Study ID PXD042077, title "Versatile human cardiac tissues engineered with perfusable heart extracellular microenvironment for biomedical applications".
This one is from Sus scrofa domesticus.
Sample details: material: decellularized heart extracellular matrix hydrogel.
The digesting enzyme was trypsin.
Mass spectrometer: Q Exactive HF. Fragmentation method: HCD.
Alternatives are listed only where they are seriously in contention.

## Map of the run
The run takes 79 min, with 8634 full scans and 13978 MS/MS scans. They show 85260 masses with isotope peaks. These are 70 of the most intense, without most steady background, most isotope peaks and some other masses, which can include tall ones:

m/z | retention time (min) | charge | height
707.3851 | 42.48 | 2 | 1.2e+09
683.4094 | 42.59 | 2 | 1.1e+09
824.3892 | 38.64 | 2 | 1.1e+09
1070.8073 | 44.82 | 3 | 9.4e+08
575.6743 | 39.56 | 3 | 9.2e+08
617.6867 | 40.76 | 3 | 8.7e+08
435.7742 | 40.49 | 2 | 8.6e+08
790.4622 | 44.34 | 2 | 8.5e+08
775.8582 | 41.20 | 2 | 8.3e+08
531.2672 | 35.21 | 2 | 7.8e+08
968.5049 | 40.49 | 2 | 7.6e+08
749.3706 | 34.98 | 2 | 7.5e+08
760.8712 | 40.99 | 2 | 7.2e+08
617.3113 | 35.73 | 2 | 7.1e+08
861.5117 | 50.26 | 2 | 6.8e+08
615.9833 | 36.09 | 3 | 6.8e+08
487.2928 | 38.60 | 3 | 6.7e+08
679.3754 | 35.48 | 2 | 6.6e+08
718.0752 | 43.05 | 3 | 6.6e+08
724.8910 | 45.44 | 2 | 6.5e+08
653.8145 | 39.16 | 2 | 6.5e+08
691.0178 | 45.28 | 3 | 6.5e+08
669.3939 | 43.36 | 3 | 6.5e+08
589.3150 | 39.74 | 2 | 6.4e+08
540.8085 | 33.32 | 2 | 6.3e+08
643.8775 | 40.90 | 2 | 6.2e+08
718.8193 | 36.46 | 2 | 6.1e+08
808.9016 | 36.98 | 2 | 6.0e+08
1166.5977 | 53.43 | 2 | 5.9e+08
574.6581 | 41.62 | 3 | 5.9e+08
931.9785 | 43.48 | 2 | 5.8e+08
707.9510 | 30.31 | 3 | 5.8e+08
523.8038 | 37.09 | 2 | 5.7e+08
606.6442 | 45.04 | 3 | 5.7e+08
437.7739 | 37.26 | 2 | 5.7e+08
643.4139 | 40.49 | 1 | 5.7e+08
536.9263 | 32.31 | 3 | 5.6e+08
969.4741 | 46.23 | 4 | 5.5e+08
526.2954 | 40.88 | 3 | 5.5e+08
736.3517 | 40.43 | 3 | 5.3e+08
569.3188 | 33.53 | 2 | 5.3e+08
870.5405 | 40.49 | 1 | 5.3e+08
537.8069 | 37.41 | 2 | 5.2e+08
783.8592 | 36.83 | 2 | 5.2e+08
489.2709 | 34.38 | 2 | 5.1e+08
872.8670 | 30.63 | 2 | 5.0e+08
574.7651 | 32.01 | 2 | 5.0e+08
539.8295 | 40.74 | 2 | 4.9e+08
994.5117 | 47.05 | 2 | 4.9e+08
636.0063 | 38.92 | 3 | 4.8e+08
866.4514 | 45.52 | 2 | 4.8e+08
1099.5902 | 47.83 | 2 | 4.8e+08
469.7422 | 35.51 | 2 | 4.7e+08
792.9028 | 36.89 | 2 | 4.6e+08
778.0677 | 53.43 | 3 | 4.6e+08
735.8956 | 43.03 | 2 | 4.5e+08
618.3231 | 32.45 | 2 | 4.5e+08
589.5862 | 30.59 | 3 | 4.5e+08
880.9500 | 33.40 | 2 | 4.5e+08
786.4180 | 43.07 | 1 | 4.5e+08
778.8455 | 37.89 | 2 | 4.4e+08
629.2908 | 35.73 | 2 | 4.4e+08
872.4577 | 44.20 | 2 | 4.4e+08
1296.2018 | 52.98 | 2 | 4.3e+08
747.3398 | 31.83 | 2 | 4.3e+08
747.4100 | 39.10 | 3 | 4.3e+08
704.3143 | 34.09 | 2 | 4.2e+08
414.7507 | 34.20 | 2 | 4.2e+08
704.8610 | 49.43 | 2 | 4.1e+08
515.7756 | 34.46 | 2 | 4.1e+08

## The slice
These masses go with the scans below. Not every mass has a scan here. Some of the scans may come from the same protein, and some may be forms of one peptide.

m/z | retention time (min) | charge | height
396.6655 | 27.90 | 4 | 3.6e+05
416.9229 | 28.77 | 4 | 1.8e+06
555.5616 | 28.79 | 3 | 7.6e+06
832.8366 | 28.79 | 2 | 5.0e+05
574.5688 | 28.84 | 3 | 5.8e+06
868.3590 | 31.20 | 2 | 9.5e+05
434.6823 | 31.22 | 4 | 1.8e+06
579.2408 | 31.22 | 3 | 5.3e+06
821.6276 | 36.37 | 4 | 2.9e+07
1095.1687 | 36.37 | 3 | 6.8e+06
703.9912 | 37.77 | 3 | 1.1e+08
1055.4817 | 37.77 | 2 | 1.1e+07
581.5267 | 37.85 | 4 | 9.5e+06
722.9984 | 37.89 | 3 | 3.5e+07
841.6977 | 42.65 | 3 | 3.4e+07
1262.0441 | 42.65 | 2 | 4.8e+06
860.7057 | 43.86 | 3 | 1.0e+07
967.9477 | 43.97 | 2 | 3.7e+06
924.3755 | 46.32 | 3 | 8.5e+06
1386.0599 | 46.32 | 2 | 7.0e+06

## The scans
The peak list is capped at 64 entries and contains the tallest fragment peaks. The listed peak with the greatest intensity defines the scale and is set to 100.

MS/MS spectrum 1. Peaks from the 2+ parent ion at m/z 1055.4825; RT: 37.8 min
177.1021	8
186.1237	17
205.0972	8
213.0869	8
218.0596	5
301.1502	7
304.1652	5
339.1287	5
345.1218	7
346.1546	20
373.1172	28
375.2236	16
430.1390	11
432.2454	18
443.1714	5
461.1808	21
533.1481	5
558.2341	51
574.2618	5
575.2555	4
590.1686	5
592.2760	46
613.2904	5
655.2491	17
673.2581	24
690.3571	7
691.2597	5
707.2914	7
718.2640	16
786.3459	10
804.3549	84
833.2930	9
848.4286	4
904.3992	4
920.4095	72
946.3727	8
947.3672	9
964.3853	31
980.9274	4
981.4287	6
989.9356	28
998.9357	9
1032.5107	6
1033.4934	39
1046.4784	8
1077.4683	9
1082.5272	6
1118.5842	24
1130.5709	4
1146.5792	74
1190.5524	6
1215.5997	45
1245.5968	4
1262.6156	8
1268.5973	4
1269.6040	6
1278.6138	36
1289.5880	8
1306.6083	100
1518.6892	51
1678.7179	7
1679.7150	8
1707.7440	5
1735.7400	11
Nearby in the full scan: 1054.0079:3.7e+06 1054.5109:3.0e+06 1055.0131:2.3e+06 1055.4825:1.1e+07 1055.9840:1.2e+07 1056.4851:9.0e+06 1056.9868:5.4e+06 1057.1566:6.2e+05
Peak labels: 1306.6083 b(11), 804.3549 y(7), 1146.5792 b(10), 920.4095 b(8), 558.2341 internal PDC[+57.0215]GK, 1518.6892 b(13), 592.2760 y(5), 1033.4934 b(9), 1278.6138 a(11), 964.3853 y(8), 989.9356 b(17)^2, 373.1172 internal C[+57.0215]PD, 673.2581 internal PDC[+57.0215]GKD, 1118.5842 a(10), 461.1808 internal DC[+57.0215]GK, 346.1546 internal C[+57.0215]GK, 432.2454 y(4), 186.1237 internal GK, 375.2236 y(3), 1735.7400 b(15), 430.1390 internal PDC[+57.0215]G, 786.3459 y(7)-H2O, 1077.4683 y(9), 947.3672 y(8)-NH3, 177.1021 a(2), 1679.7150 b(14) isotope, 946.3727 y(8)-H2O, 213.0869 internal PD, 1046.4784 parent-H2O^2, 205.0972 b(2), 1289.5880 b(11)-NH3, 1678.7179 b(14), 690.3571 b(6), 301.1502 internal GKD, 1190.5524 y(10), 981.4287 b(17)-NH3^2, 574.2618 y(5)-H2O, 533.1481 internal C[+57.0215]PDC[+57.0215], 1707.7440 a(15), 304.1652 b(3), 218.0596 internal C[+57.0215]G, 980.9274 b(17)-H2O^2
Proposed sequence: GFVTERDDILC[+57.0215]PDC[+57.0215]GKDI
Certainty: 0.99
Not ruled out: none
Source protein: Four and a half LIM domains 2 (A0A8D0RCU1)

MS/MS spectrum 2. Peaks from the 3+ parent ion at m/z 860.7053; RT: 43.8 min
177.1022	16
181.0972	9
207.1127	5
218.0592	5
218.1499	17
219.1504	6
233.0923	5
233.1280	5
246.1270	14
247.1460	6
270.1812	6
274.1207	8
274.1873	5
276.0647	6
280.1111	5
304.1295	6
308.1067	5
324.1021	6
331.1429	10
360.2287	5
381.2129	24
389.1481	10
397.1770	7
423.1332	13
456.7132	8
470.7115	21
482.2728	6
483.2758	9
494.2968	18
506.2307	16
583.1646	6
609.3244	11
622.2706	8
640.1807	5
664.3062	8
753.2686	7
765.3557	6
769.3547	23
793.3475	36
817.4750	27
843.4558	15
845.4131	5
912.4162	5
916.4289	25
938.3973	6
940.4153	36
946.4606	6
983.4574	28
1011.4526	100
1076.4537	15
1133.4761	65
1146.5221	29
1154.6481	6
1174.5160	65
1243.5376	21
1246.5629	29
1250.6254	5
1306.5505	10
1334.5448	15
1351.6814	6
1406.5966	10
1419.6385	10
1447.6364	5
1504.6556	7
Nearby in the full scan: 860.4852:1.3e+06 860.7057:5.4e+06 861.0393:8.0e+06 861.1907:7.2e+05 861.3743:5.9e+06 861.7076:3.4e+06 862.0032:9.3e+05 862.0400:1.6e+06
Peak labels: 1011.4526 b(8), 1174.5160 b(9), 1133.4761 y(9), 940.4153 b(7), 793.3475 b(6), 1246.5629 y(10), 1146.5221 a(9), 983.4574 a(8), 916.4289 y(7), 381.2129 y(3), 769.3547 y(6), 470.7115 b(7)^2, 494.2968 y(4), 218.1499 y(2), 506.2307 b(8)^2, 177.1022 a(1), 1334.5448 b(10), 1076.4537 y(8), 246.1270 internal C[+57.0215]L-CO, 423.1332 internal FC[+57.0215]D, 609.3244 y(5), 389.1481 internal C[+57.0215]DL, 1306.5505 a(10), 331.1429 internal C[+57.0215]LG, 1406.5966 y(11), 1419.6385 a(11), 274.1207 internal C[+57.0215]L, 664.3062 b(5), 397.1770 b(6)^2, 1504.6556 b(12), 324.1021 internal YC[+57.0215], 765.3557 a(6), 276.0647 internal C[+57.0215]D, 583.1646 internal C[+57.0215]FC[+57.0215]D, 1447.6364 b(11), 218.0592 internal GC[+57.0215], 912.4162 a(7), 280.1111 internal C[+57.0215]F-CO, 308.1067 internal C[+57.0215]F
Proposed sequence: [+57.0215]-FTSRDEFAYC[+57.0215]LGC[+57.0215]FC[+57.0215]DLYAK
Certainty: 0.60
Not ruled out: none
Source protein: Four and a half LIM domains 2 (A0A8D0RCU1), if the peptide is right

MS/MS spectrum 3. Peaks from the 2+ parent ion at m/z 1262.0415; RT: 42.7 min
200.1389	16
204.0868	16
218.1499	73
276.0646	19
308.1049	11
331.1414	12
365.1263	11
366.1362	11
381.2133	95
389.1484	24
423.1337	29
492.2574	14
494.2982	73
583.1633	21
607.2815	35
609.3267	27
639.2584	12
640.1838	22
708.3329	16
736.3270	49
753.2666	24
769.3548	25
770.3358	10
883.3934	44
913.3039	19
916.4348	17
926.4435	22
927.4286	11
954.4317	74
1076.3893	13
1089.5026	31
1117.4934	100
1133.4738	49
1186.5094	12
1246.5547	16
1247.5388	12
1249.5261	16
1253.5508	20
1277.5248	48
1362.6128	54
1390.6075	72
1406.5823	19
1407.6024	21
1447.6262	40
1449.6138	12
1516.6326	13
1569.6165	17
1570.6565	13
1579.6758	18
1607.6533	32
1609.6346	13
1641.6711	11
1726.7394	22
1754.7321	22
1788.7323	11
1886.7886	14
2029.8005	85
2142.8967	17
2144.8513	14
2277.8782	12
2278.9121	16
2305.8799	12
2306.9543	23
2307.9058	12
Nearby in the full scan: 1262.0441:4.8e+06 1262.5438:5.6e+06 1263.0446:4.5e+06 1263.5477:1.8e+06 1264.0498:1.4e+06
Peak labels: 1117.4934 b(9), 381.2133 y(3), 2029.8005 b(16), 954.4317 b(8), 494.2982 y(4), 218.1499 y(2), 1390.6075 b(11), 1362.6128 a(11), 736.3270 b(6), 1133.4738 y(9), 1277.5248 b(10), 883.3934 b(7), 1447.6262 b(12), 607.2815 b(5), 1607.6533 b(13), 1089.5026 a(9), 423.1337 internal FC[+57.0215]D, 609.3267 y(5), 769.3548 y(6), 389.1484 internal C[+57.0215]DL, 1726.7394 a(14), 1754.7321 b(14), 583.1633 internal C[+57.0215]FC[+57.0215]D, 276.0646 internal C[+57.0215]D, 1406.5823 y(11), 1579.6758 a(13), 2142.8967 b(17), 916.4348 y(7), 200.1389 y(2)-H2O, 1246.5547 y(10), 1249.5261 a(10), 708.3329 a(6), 492.2574 b(4), 331.1414 internal C[+57.0215]LG, 639.2584 b(10)^2, 365.1263 internal GC[+57.0215]F, 308.1049 internal C[+57.0215]F
Proposed sequence: FTSRDEFAYC[+57.0215]LGC[+57.0215]FC[+57.0215]DLYAK
Certainty: 0.99
Not ruled out: none
Source protein: Four and a half LIM domains 2 (A0A8D0RCU1)

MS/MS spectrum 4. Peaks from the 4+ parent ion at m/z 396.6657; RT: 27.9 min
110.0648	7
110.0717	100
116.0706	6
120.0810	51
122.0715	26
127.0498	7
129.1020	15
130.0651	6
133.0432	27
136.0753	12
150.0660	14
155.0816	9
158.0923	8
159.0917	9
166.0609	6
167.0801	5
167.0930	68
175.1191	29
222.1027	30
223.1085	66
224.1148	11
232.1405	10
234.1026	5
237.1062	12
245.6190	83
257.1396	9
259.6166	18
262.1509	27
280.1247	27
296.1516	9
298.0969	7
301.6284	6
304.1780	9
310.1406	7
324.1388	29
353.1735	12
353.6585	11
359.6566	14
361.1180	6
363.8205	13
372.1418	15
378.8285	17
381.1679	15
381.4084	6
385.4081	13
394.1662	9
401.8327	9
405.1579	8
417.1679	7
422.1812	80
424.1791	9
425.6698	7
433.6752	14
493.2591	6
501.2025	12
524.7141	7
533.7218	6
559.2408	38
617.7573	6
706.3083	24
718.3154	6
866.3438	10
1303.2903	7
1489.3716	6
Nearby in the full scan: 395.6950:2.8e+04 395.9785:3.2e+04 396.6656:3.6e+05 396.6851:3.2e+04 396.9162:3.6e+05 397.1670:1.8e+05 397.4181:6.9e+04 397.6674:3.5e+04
Peak labels: 110.0717 immonium H, 422.1812 y(3), 167.0930 a(1), 120.0810 immonium F, 559.2408 y(4), 175.1191 y(1), 324.1388 b(4)^2, 133.0432 immonium C(cam), 262.1509 y(2), 280.1247 y(4)^2, 706.3083 y(5), 259.6166 b(3)^2, 381.1679 b(2), 359.6566 b(5)^2, 433.6752 y(6)^2, 353.1735 a(2), 353.6585 y(5)^2, 866.3438 y(6), 159.0917 immonium W, 401.8327 y(9)^3, 405.1579 y(3)-NH3, 158.0923 y(1)-NH3, 524.7141 y(8)-H2O^2, 298.0969 internal HC[+57.0215], 361.1180 internal EAC[+57.0215], 718.3154 b(5)
Proposed sequence: H[+57.0215]WHEAC[+57.0215]FHC[+57.0215]SR
Certainty: 0.45
Not ruled out: [+57.0215]-HWHEAC[+57.0215]FHC[+57.0215]SR, probability 0.25
These differ only in where the modification sits.
Source protein: Four and a half LIM domains 2 (A0A8D0RCU1), if the peptide is right

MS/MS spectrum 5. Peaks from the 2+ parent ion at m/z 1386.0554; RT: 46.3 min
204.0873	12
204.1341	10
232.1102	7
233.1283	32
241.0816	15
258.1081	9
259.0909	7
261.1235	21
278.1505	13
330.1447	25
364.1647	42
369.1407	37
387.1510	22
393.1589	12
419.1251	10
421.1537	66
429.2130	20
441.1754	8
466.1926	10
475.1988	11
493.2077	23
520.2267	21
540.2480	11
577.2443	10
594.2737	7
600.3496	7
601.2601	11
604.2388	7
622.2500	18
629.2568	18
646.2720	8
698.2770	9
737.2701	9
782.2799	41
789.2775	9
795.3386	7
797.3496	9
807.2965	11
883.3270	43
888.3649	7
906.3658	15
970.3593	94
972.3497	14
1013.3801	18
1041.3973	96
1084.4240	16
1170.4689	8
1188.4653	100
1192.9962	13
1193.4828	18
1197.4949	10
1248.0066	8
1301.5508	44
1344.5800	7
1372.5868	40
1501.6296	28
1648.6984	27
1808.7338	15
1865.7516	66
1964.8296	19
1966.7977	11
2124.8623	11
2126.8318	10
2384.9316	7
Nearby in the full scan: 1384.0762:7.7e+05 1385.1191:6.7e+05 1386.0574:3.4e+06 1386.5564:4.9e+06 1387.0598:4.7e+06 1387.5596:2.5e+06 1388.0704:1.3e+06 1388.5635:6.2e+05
Peak labels: 1188.4653 y(10), 1041.3973 y(9), 970.3593 y(8), 421.1537 internal PYC[+57.0215], 1865.7516 y(16), 1301.5508 y(11), 883.3270 y(7), 364.1647 y(3), 782.2799 y(6), 1372.5868 y(12), 369.1407 b(3)-H2O, 233.1283 internal PY-CO, 1501.6296 y(13), 1648.6984 y(14), 493.2077 y(4), 387.1510 b(3), 261.1235 internal PY, 1964.8296 y(17), 629.2568 b(5)-H2O, 622.2500 y(5), 906.3658 b(7), 241.0816 b(2)-H2O, 1808.7338 y(15), 1192.9962 y(20)^2, 475.1988 y(4)-H2O, 807.2965 b(6), 2124.8623 y(18), 419.1251 internal C[+57.0215]EE, 466.1926 b(4)-H2O, 204.1341 y(2), 577.2443 internal PYC[+57.0215]VG, 737.2701 internal PYC[+57.0215]VGC[+57.0215], 258.1081 internal EQ, 1248.0066 y(21)-H2O^2, 259.0909 b(2), 604.2388 y(5)-H2O
Proposed sequence: EEQPYC[+57.0215]VGC[+57.0215]FEALFASTC[+57.0215]EEC[+57.0215]GK
Certainty: 0.99
Not ruled out: none
Source protein: Four and a half LIM domains 2 (A0A8D0RCU1)

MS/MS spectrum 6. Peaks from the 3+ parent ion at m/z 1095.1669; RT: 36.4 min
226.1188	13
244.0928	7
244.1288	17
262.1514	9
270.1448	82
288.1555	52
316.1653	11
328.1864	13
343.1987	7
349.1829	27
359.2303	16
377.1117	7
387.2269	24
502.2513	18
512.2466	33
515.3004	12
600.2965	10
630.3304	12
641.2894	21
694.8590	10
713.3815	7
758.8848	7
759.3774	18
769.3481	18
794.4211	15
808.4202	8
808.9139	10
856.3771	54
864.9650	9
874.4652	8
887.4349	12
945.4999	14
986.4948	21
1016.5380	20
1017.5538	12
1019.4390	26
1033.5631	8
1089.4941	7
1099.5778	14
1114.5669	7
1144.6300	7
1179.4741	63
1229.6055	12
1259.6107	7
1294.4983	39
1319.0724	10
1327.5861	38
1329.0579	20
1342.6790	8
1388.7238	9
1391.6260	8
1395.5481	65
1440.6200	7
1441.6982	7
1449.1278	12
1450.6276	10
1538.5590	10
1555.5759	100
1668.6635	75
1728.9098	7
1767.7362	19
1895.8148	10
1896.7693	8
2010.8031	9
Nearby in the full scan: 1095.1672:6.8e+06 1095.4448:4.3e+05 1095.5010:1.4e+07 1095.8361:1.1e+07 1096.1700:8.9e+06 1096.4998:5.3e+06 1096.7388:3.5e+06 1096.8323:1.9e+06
Peak labels: 1555.5759 y(12), 270.1448 b(3)-H2O, 1668.6635 y(13), 1395.5481 y(11), 1179.4741 y(9), 856.3771 y(7), 288.1555 b(3), 1294.4983 y(10), 1327.5861 y(22)^2, 512.2466 y(4), 349.1829 y(3), 1019.4390 y(8), 387.2269 b(4), 641.2894 y(5), 986.4948 b(18)-H2O^2, 1016.5380 b(10), 1767.7362 y(14), 502.2513 b(5), 769.3481 y(6), 244.1288 internal DK, 359.2303 a(4), 945.4999 b(9), 328.1864 internal LVD, 1449.1278 y(24)^2, 515.3004 internal PFAAK, 316.1653 internal PFA, 694.8590 b(13)^2, 1319.0724 y(22)-NH3^2, 1538.5590 y(12)-NH3, 1895.8148 y(15), 1388.7238 b(13), 2010.8031 y(16), 864.9650 b(16)^2, 262.1514 y(2), 1391.6260 y(23)^2, 874.4652 b(8), 808.4202 b(15)^2, 377.1117 internal C[+57.0215]TD, 1440.6200 y(24)-NH3^2, 1089.4941 parent-NH3^3, 343.1987 internal VDK, 1144.6300 b(11), 758.8848 b(14)^2, 1728.9098 b(16), 244.0928 internal DQ
Proposed sequence: SSLVDKPFAAKEDQVLC[+57.0215]TDC[+57.0215]YSQEYSSR
Certainty: 0.99
Not ruled out: none
Source protein: Four and a half LIM domains 2 (A0A8D0RCU1)

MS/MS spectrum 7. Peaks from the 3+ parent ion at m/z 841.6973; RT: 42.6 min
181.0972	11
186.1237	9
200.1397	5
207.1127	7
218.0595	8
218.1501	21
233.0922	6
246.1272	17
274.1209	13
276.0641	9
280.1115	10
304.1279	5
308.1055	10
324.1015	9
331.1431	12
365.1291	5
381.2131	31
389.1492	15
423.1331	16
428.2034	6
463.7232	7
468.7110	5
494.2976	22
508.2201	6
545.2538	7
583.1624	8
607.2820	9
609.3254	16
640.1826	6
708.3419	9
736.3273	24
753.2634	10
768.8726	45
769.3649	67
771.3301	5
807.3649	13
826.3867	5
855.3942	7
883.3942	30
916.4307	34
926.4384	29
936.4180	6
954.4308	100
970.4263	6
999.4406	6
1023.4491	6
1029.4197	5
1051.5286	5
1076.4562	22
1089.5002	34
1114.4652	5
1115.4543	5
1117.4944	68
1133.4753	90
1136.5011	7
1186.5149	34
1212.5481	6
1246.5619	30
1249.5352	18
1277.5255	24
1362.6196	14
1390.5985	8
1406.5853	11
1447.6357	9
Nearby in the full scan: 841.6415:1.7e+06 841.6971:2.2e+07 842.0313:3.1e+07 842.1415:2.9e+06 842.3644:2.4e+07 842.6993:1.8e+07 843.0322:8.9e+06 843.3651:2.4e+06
The same neutral mass as scan 3, in a different charge state and at about the same time. The peaks in common include scan 3's y(2), y(3), y(4), y(5), y(7), y(9), y(10) and y(11).
Peak labels: 954.4308 b(8), 1133.4753 y(9), 1117.4944 b(9), 916.4307 y(7), 1089.5002 a(9), 381.2131 y(3), 1246.5619 y(10), 883.3942 b(7), 926.4384 a(8), 1277.5255 b(10), 736.3273 b(6), 494.2976 y(4), 1076.4562 y(8), 218.1501 y(2), 1249.5352 a(10), 246.1272 internal C[+57.0215]L-CO, 609.3254 y(5), 423.1331 internal FC[+57.0215]D, 389.1492 internal C[+57.0215]DL, 1362.6196 a(11), 274.1209 internal C[+57.0215]L, 331.1431 internal C[+57.0215]LG, 1406.5853 y(11), 308.1055 internal C[+57.0215]F, 280.1115 internal C[+57.0215]F-CO, 324.1015 internal YC[+57.0215], 607.2820 b(5), 1447.6357 b(12), 276.0641 internal C[+57.0215]D, 583.1624 internal C[+57.0215]FC[+57.0215]D, 218.0595 internal GC[+57.0215], 1390.5985 b(11), 855.3942 a(7), 508.2201 internal AYC[+57.0215]L, 936.4180 b(8)-H2O, 468.7110 b(8)-H2O^2, 1115.4543 y(9)-H2O, 200.1397 y(2)-H2O, 365.1291 internal GC[+57.0215]F
Proposed sequence: FTSRDEFAYC[+57.0215]LGC[+57.0215]FC[+57.0215]DLYAK
Certainty: 0.99
Not ruled out: none
Source protein: Four and a half LIM domains 2 (A0A8D0RCU1)

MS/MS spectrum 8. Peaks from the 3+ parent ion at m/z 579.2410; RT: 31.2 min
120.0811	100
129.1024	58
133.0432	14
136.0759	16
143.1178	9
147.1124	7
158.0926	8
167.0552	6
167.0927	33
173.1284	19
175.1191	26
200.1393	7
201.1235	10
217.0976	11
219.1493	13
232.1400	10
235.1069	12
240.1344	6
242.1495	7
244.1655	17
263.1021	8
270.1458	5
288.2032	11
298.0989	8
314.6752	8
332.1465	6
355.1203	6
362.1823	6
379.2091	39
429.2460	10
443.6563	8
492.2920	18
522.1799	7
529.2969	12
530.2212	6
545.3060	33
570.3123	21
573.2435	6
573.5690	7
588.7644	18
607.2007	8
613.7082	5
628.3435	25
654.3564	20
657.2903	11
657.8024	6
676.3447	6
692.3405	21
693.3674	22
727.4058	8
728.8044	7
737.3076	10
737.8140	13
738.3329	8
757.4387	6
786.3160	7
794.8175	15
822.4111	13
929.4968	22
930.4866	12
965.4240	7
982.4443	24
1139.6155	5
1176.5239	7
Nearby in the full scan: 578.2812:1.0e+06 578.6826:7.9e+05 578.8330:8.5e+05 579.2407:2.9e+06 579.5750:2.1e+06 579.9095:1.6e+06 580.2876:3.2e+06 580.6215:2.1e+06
Peak labels: 120.0811 immonium F, 379.2091 y(3), 175.1191 y(1), 982.4443 y(8), 693.3674 y(6), 173.1284 internal SL-CO, 492.2920 y(4), 588.7644 y(9)^2, 794.8175 y(12)^2, 133.0432 immonium C(cam), 822.4111 y(7), 737.8140 y(11)^2 isotope, 235.1069 a(2), 657.2903 y(10)^2, 232.1400 y(2), 737.3076 y(11)^2, 201.1235 internal SL, 607.2007 internal DC[+57.0215]HH[+57.0215], 263.1021 b(2), 298.0989 internal C[+57.0215]H, 158.0926 y(1)-NH3, 1176.5239 y(9), 522.1799 b(7)^2, 786.3160 y(12)-NH3^2, 965.4240 y(8)-NH3, 573.5690 parent-NH3^3, 362.1823 y(3)-NH3, 355.1203 internal H[+57.0215]C[+57.0215], 332.1465 internal HH[+57.0215], 530.2212 y(12)^3, 676.3447 y(6)-NH3, 613.7082 b(9)-H2O^2
Proposed sequence: FDC[+57.0215]HH[+57.0215]C[+57.0215]ENSLFGR
Certainty: 0.90
Not ruled out: none
Source protein: Four and a half LIM domains 2 (A0A8D0RCU1)

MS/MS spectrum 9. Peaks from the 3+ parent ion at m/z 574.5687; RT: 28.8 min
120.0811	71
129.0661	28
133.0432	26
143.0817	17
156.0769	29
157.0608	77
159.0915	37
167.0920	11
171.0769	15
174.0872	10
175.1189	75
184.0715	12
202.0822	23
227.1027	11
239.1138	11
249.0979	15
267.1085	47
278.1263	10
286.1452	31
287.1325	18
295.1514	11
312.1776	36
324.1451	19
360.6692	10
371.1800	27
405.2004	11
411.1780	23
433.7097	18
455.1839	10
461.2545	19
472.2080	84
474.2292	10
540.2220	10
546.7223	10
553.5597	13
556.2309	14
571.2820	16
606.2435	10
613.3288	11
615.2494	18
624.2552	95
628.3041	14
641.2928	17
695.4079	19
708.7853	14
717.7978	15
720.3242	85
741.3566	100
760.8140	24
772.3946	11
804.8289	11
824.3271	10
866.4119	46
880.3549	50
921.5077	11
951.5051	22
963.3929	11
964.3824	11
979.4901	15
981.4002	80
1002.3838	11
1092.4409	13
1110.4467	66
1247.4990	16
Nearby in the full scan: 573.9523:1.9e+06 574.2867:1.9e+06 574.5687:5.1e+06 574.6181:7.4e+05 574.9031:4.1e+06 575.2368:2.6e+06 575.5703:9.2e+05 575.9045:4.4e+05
Peak labels: 624.2552 y(9)^2, 720.3242 y(5), 472.2080 y(3), 981.4002 y(7), 175.1189 y(1), 120.0811 immonium F, 1110.4467 y(8), 880.3549 y(6), 267.1085 internal HE, 159.0915 immonium W, 312.1776 y(2), 133.0432 immonium C(cam), 760.8140 y(11)^2, 411.1780 internal SWH, 202.0822 b(2), 324.1451 internal WH, 287.1325 y(4)^2, 615.2494 y(9)-H2O^2, 1247.4990 y(9), 249.0979 internal HE-H2O, 708.7853 y(10)-NH3^2, 556.2309 y(4)-NH3, 1092.4409 y(8)-H2O, 184.0715 b(2)-H2O, 239.1138 internal HE-CO, 295.1514 y(2)-NH3, 964.3824 y(7)-NH3, 963.3929 y(7)-H2O, 174.0872 a(2), 540.2220 internal SWHE, 455.1839 y(3)-NH3, 546.7223 y(8)-H2O^2, 824.3271 b(7)-H2O, 278.1263 y(4)-H2O^2, 360.6692 y(5)^2
Proposed sequence: [+57.0215]-GSSWHETC[+57.0215]FTC[+57.0215]HR
Certainty: 0.75
Not ruled out: none
Source protein: Four and a half LIM domains 2 (A0A8D0RCU1), if the peptide is right

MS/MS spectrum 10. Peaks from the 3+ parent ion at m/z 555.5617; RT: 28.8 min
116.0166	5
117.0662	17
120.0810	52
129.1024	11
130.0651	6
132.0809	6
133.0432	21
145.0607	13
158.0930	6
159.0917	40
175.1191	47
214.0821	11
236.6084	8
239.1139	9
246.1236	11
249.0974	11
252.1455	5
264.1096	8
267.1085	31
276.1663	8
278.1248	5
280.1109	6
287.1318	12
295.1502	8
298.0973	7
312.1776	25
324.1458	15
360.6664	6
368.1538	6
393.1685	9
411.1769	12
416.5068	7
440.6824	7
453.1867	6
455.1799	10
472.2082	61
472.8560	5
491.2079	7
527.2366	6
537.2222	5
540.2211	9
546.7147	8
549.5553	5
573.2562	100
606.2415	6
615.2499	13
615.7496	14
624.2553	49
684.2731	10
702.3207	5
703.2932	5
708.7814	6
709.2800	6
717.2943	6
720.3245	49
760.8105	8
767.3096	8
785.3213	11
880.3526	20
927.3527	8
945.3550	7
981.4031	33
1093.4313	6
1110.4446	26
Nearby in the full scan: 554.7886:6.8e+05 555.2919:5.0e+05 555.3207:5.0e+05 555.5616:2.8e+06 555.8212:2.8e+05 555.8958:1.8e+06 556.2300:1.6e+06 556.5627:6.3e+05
Peak labels: 573.2562 y(4), 472.2082 y(3), 120.0810 immonium F, 624.2553 y(9)^2, 720.3245 y(5), 175.1191 y(1), 159.0917 immonium W, 981.4031 y(7), 267.1085 internal HE, 1110.4446 y(8), 312.1776 y(2), 133.0432 immonium C(cam), 880.3526 y(6), 117.0662 a(2), 324.1458 internal WH, 615.7496 y(9)-H2O^2 isotope, 145.0607 b(2), 615.2499 y(9)-H2O^2, 411.1769 internal SWH, 287.1318 y(4)^2, 785.3213 b(7), 249.0974 internal HE-H2O, 214.0821 b(3)-H2O, 684.2731 b(6), 455.1799 y(3)-NH3, 540.2211 internal SWHE, 239.1139 internal HE-CO, 393.1685 b(7)^2, 295.1502 y(2)-NH3, 767.3096 b(7)-H2O, 760.8105 y(11)^2, 546.7147 b(9)^2, 236.6084 y(3)^2, 945.3550 b(8), 491.2079 y(7)^2, 440.6824 y(6)^2, 298.0973 internal C[+57.0215]H, 709.2800 y(10)-NH3^2 isotope, 368.1538 internal HET, 717.2943 y(10)^2, 708.7814 y(10)-NH3^2, 453.1867 internal WHE, 158.0930 y(1)-NH3, 360.6664 y(5)^2, 549.5553 parent-H2O^3, 278.1248 y(4)-H2O^2, 703.2932 y(5)-NH3, 537.2222 b(5)-H2O, 702.3207 y(5)-H2O
Proposed sequence: GSSWHETC[+57.0215]FTC[+57.0215]HR
Certainty: 0.99
Not ruled out: none
Source protein: Four and a half LIM domains 2 (A0A8D0RCU1)

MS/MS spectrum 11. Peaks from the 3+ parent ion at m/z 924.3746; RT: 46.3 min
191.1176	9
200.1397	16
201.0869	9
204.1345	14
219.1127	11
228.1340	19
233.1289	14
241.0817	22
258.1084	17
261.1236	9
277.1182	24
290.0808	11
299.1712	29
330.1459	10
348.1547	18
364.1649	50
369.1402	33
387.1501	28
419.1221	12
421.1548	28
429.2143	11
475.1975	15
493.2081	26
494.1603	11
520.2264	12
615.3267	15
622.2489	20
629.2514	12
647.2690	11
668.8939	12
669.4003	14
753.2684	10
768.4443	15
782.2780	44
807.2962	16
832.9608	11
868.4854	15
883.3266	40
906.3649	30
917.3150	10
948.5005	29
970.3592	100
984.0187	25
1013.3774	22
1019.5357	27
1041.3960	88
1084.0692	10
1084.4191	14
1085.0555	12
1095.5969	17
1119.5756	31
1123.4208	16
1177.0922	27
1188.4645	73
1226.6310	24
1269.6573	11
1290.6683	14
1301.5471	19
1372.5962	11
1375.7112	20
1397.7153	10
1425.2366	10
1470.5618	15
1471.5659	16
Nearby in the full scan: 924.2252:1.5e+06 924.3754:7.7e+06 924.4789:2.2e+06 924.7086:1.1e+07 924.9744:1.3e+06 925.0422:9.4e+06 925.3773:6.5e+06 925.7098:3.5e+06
The same neutral mass as scan 5, in a different charge state and at about the same time. Shared peaks include scan 5's y(5), y(6), y(7), y(8), y(9), y(10), y(11) and y(12).
Peak labels: 970.3592 y(8), 1041.3960 y(9), 1188.4645 y(10), 364.1649 y(3), 782.2780 y(6), 883.3266 y(7), 369.1402 b(3)-H2O, 906.3649 b(7), 387.1501 b(3), 421.1548 internal PYC[+57.0215], 493.2081 y(4), 277.1182 internal FE, 241.0817 b(2)-H2O, 622.2489 y(5), 1301.5471 y(11), 348.1547 internal FEA, 258.1084 internal EQ, 807.2962 b(6), 1123.4208 b(9), 1471.5659 b(12) isotope, 475.1975 y(4)-H2O, 1470.5618 b(12), 233.1289 internal PY-CO, 204.1345 y(2), 629.2514 b(5)-H2O, 419.1221 internal C[+57.0215]EE, 290.0808 internal C[+57.0215]E, 219.1127 internal FA, 647.2690 b(5), 1372.5962 y(12), 330.1459 internal FEA-H2O, 201.0869 internal EA, 261.1236 internal PY, 191.1176 internal FA-CO
Proposed sequence: EEQPYC[+57.0215]VGC[+57.0215]FEALFASTC[+57.0215]EEC[+57.0215]GK
Certainty: 0.99
Not ruled out: none
Source protein: Four and a half LIM domains 2 (A0A8D0RCU1)

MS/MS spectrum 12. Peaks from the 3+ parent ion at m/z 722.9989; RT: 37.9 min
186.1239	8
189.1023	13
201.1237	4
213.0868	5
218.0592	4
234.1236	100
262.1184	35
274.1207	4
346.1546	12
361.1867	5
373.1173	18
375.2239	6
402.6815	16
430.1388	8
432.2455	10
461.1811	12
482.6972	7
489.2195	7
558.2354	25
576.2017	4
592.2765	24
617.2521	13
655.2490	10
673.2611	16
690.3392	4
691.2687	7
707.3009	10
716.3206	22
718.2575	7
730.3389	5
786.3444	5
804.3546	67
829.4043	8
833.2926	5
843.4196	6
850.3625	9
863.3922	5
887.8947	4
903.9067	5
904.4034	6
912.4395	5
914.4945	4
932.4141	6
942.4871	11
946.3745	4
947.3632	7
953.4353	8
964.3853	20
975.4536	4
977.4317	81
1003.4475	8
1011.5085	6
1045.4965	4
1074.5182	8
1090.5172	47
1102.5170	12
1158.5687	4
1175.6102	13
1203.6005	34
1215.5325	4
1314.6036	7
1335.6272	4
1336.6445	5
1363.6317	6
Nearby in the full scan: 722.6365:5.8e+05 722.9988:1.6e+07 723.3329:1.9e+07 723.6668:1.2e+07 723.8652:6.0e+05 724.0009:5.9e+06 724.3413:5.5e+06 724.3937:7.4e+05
Relative to scan 1, the neutral mass is about 57.02 Da heavier. The peaks in common include scan 1's y(3), y(4), y(5), y(7) and y(8). Shifted by that mass: that scan's b(2) to 262.1184, b(3) to 361.1867, b(8) to 977.4317, b(9) to 1090.5172, b(10) to 1203.6005.
Peak labels: 234.1236 a(2), 977.4317 b(8), 804.3546 y(7), 1090.5172 b(9), 262.1184 b(2), 1203.6005 b(10), 558.2354 internal PDC[+57.0215]GK, 592.2765 y(5), 964.3853 y(8), 373.1173 internal C[+57.0215]PD, 673.2611 internal PDC[+57.0215]GKD, 402.6815 y(7)^2, 1175.6102 a(10), 461.1811 internal DC[+57.0215]GK, 346.1546 internal C[+57.0215]GK, 432.2455 y(4), 707.3009 y(6), 953.4353 y(16)^2, 186.1239 internal GK, 430.1388 internal PDC[+57.0215]G, 482.6972 y(8)^2, 947.3632 y(8)-NH3, 489.2195 b(8)^2, 375.2239 y(3), 1363.6317 b(11), 904.4034 y(15)^2 isotope, 213.0868 internal PD, 361.1867 b(3), 786.3444 y(7)-H2O, 903.9067 y(15)^2, 946.3745 y(8)-H2O, 201.1237 internal VT, 274.1207 internal LC[+57.0215], 218.0592 internal C[+57.0215]G, 1335.6272 a(11)
Proposed sequence: [+57.0215]-GFVTERDDILC[+57.0215]PDC[+57.0215]GKDI
Certainty: 0.65
Not ruled out: none
Source protein: Four and a half LIM domains 2 (A0A8D0RCU1), if the peptide is right

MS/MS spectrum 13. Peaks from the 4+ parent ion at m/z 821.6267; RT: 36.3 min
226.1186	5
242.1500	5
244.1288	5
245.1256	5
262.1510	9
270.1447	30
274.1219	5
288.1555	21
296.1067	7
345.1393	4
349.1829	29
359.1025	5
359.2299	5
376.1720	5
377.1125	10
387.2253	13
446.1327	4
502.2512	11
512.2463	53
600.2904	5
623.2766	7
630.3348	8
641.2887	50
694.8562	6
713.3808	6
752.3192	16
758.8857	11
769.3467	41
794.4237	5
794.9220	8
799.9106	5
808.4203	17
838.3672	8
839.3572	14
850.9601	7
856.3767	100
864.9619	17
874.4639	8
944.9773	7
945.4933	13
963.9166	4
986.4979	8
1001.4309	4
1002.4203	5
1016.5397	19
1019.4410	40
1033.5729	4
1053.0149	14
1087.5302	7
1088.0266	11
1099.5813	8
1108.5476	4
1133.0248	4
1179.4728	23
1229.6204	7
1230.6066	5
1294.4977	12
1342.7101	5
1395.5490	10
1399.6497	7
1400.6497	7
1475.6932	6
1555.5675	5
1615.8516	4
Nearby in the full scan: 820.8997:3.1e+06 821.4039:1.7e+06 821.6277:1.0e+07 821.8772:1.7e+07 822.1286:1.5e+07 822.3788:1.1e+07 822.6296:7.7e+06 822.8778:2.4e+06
Same neutral mass as scan 6, at another charge and at about the same time. Shared peaks include scan 6's y(5), y(6), y(7), y(8), y(9), y(10), y(11) and y(12).
Peak labels: 856.3767 y(7), 512.2463 y(4), 641.2887 y(5), 769.3467 y(6), 1019.4410 y(8), 270.1447 b(3)-H2O, 349.1829 y(3), 1179.4728 y(9), 288.1555 b(3), 1016.5397 b(10), 864.9619 b(16)^2, 808.4203 b(15)^2, 752.3192 y(6)-NH3, 1053.0149 b(19)^2, 839.3572 y(7)-NH3, 387.2253 b(4), 1294.4977 y(10), 758.8857 b(14)^2, 502.2512 b(5), 377.1125 internal C[+57.0215]TD, 1395.5490 y(11), 262.1510 y(2), 986.4979 b(18)-H2O^2, 874.4639 b(8), 838.3672 y(7)-H2O, 623.2766 y(5)-H2O, 944.9773 b(17)^2, 694.8562 b(13)^2, 274.1219 internal LC[+57.0215], 244.1288 internal DK, 1002.4203 y(8)-NH3, 359.1025 internal C[+57.0215]TD-H2O, 359.2299 a(4), 799.9106 b(15)-NH3^2, 245.1256 y(2)-NH3, 376.1720 y(6)-H2O^2, 1555.5675 y(12), 345.1393 internal SQE, 1133.0248 b(20)^2, 1001.4309 y(8)-H2O
Proposed sequence: SSLVDKPFAAKEDQVLC[+57.0215]TDC[+57.0215]YSQEYSSR
Certainty: 0.99
Not ruled out: none
Source protein: Four and a half LIM domains 2 (A0A8D0RCU1)

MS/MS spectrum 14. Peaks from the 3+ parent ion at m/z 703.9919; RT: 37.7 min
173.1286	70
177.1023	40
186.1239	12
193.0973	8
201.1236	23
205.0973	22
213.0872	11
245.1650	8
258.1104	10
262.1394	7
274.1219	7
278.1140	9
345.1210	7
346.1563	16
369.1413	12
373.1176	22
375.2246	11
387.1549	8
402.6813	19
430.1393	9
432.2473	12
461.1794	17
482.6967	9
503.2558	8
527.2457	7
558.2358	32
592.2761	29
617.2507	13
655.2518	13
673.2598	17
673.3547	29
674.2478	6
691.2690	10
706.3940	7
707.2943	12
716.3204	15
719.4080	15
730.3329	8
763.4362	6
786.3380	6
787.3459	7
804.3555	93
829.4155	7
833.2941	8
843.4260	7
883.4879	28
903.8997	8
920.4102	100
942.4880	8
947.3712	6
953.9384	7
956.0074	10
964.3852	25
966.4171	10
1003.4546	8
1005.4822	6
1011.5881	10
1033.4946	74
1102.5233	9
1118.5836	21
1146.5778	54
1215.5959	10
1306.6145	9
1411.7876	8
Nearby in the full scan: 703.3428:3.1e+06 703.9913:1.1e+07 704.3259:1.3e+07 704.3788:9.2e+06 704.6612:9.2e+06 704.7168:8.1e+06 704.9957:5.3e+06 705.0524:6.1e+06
The same neutral mass as scan 1, in a different charge state and at about the same time. Recurring here: that scan's b(9), b(10), b(11), y(3), y(4), y(5), y(7) and y(8).
Peak labels: 920.4102 b(8), 804.3555 y(7), 1033.4946 b(9), 173.1286 internal VT-CO, 1146.5778 b(10), 177.1023 a(2), 558.2358 internal PDC[+57.0215]GK, 592.2761 y(5), 964.3852 y(8), 201.1236 internal VT, 373.1176 internal C[+57.0215]PD, 205.0973 b(2), 1118.5836 a(10), 402.6813 y(7)^2, 461.1794 internal DC[+57.0215]GK, 673.2598 internal PDC[+57.0215]GKD, 346.1563 internal C[+57.0215]GK, 186.1239 internal GK, 432.2473 y(4), 213.0872 internal PD, 375.2246 y(3), 482.6967 y(8)^2, 1306.6145 b(11), 430.1393 internal PDC[+57.0215]G, 903.8997 y(15)^2, 274.1219 internal LC[+57.0215], 786.3380 y(7)-H2O
Proposed sequence: GFVTERDDILC[+57.0215]PDC[+57.0215]GKDI
Certainty: 0.99
Not ruled out: none
Source protein: Four and a half LIM domains 2 (A0A8D0RCU1)

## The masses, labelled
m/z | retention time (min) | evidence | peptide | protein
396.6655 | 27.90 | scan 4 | H[+57.0215]WHEAC[+57.0215]FHC[+57.0215]SR (only a guess) | Four and a half LIM domains 2 (A0A8D0RCU1), if the peptide is right
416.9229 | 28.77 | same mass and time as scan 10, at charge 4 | GSSWHETC[+57.0215]FTC[+57.0215]HR | Four and a half LIM domains 2 (A0A8D0RCU1)
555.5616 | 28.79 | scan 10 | GSSWHETC[+57.0215]FTC[+57.0215]HR | Four and a half LIM domains 2 (A0A8D0RCU1)
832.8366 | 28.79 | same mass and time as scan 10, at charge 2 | GSSWHETC[+57.0215]FTC[+57.0215]HR | Four and a half LIM domains 2 (A0A8D0RCU1)
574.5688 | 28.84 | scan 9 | [+57.0215]-GSSWHETC[+57.0215]FTC[+57.0215]HR (uncertain) | Four and a half LIM domains 2 (A0A8D0RCU1), if the peptide is right
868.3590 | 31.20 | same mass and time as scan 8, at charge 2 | FDC[+57.0215]HH[+57.0215]C[+57.0215]ENSLFGR | Four and a half LIM domains 2 (A0A8D0RCU1)
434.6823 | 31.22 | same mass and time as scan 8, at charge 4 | FDC[+57.0215]HH[+57.0215]C[+57.0215]ENSLFGR | Four and a half LIM domains 2 (A0A8D0RCU1)
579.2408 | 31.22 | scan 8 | FDC[+57.0215]HH[+57.0215]C[+57.0215]ENSLFGR | Four and a half LIM domains 2 (A0A8D0RCU1)
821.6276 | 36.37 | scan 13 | SSLVDKPFAAKEDQVLC[+57.0215]TDC[+57.0215]YSQEYSSR | Four and a half LIM domains 2 (A0A8D0RCU1)
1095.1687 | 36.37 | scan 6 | SSLVDKPFAAKEDQVLC[+57.0215]TDC[+57.0215]YSQEYSSR | Four and a half LIM domains 2 (A0A8D0RCU1)
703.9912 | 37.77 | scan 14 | GFVTERDDILC[+57.0215]PDC[+57.0215]GKDI | Four and a half LIM domains 2 (A0A8D0RCU1)
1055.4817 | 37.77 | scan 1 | GFVTERDDILC[+57.0215]PDC[+57.0215]GKDI | Four and a half LIM domains 2 (A0A8D0RCU1)
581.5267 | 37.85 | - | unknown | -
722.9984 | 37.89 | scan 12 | [+57.0215]-GFVTERDDILC[+57.0215]PDC[+57.0215]GKDI (uncertain) | Four and a half LIM domains 2 (A0A8D0RCU1), if the peptide is right
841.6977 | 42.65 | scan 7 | FTSRDEFAYC[+57.0215]LGC[+57.0215]FC[+57.0215]DLYAK | Four and a half LIM domains 2 (A0A8D0RCU1)
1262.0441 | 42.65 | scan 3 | FTSRDEFAYC[+57.0215]LGC[+57.0215]FC[+57.0215]DLYAK | Four and a half LIM domains 2 (A0A8D0RCU1)
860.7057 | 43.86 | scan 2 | [+57.0215]-FTSRDEFAYC[+57.0215]LGC[+57.0215]FC[+57.0215]DLYAK (uncertain) | Four and a half LIM domains 2 (A0A8D0RCU1), if the peptide is right
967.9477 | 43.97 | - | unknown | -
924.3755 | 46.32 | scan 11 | EEQPYC[+57.0215]VGC[+57.0215]FEALFASTC[+57.0215]EEC[+57.0215]GK | Four and a half LIM domains 2 (A0A8D0RCU1)
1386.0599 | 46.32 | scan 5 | EEQPYC[+57.0215]VGC[+57.0215]FEALFASTC[+57.0215]EEC[+57.0215]GK | Four and a half LIM domains 2 (A0A8D0RCU1)

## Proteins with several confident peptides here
- Scans 1, 3, 5, 6, 7, 8, 10, 11, 13 and 14: 6 peptides of Four and a half LIM domains 2 (A0A8D0RCU1). These scans cover residues 59-71, 77-99, 127-154, 173-185, 254-273 and 316-333 of its 333 residues. Scans 2, 4, 9 and 12 may belong here too.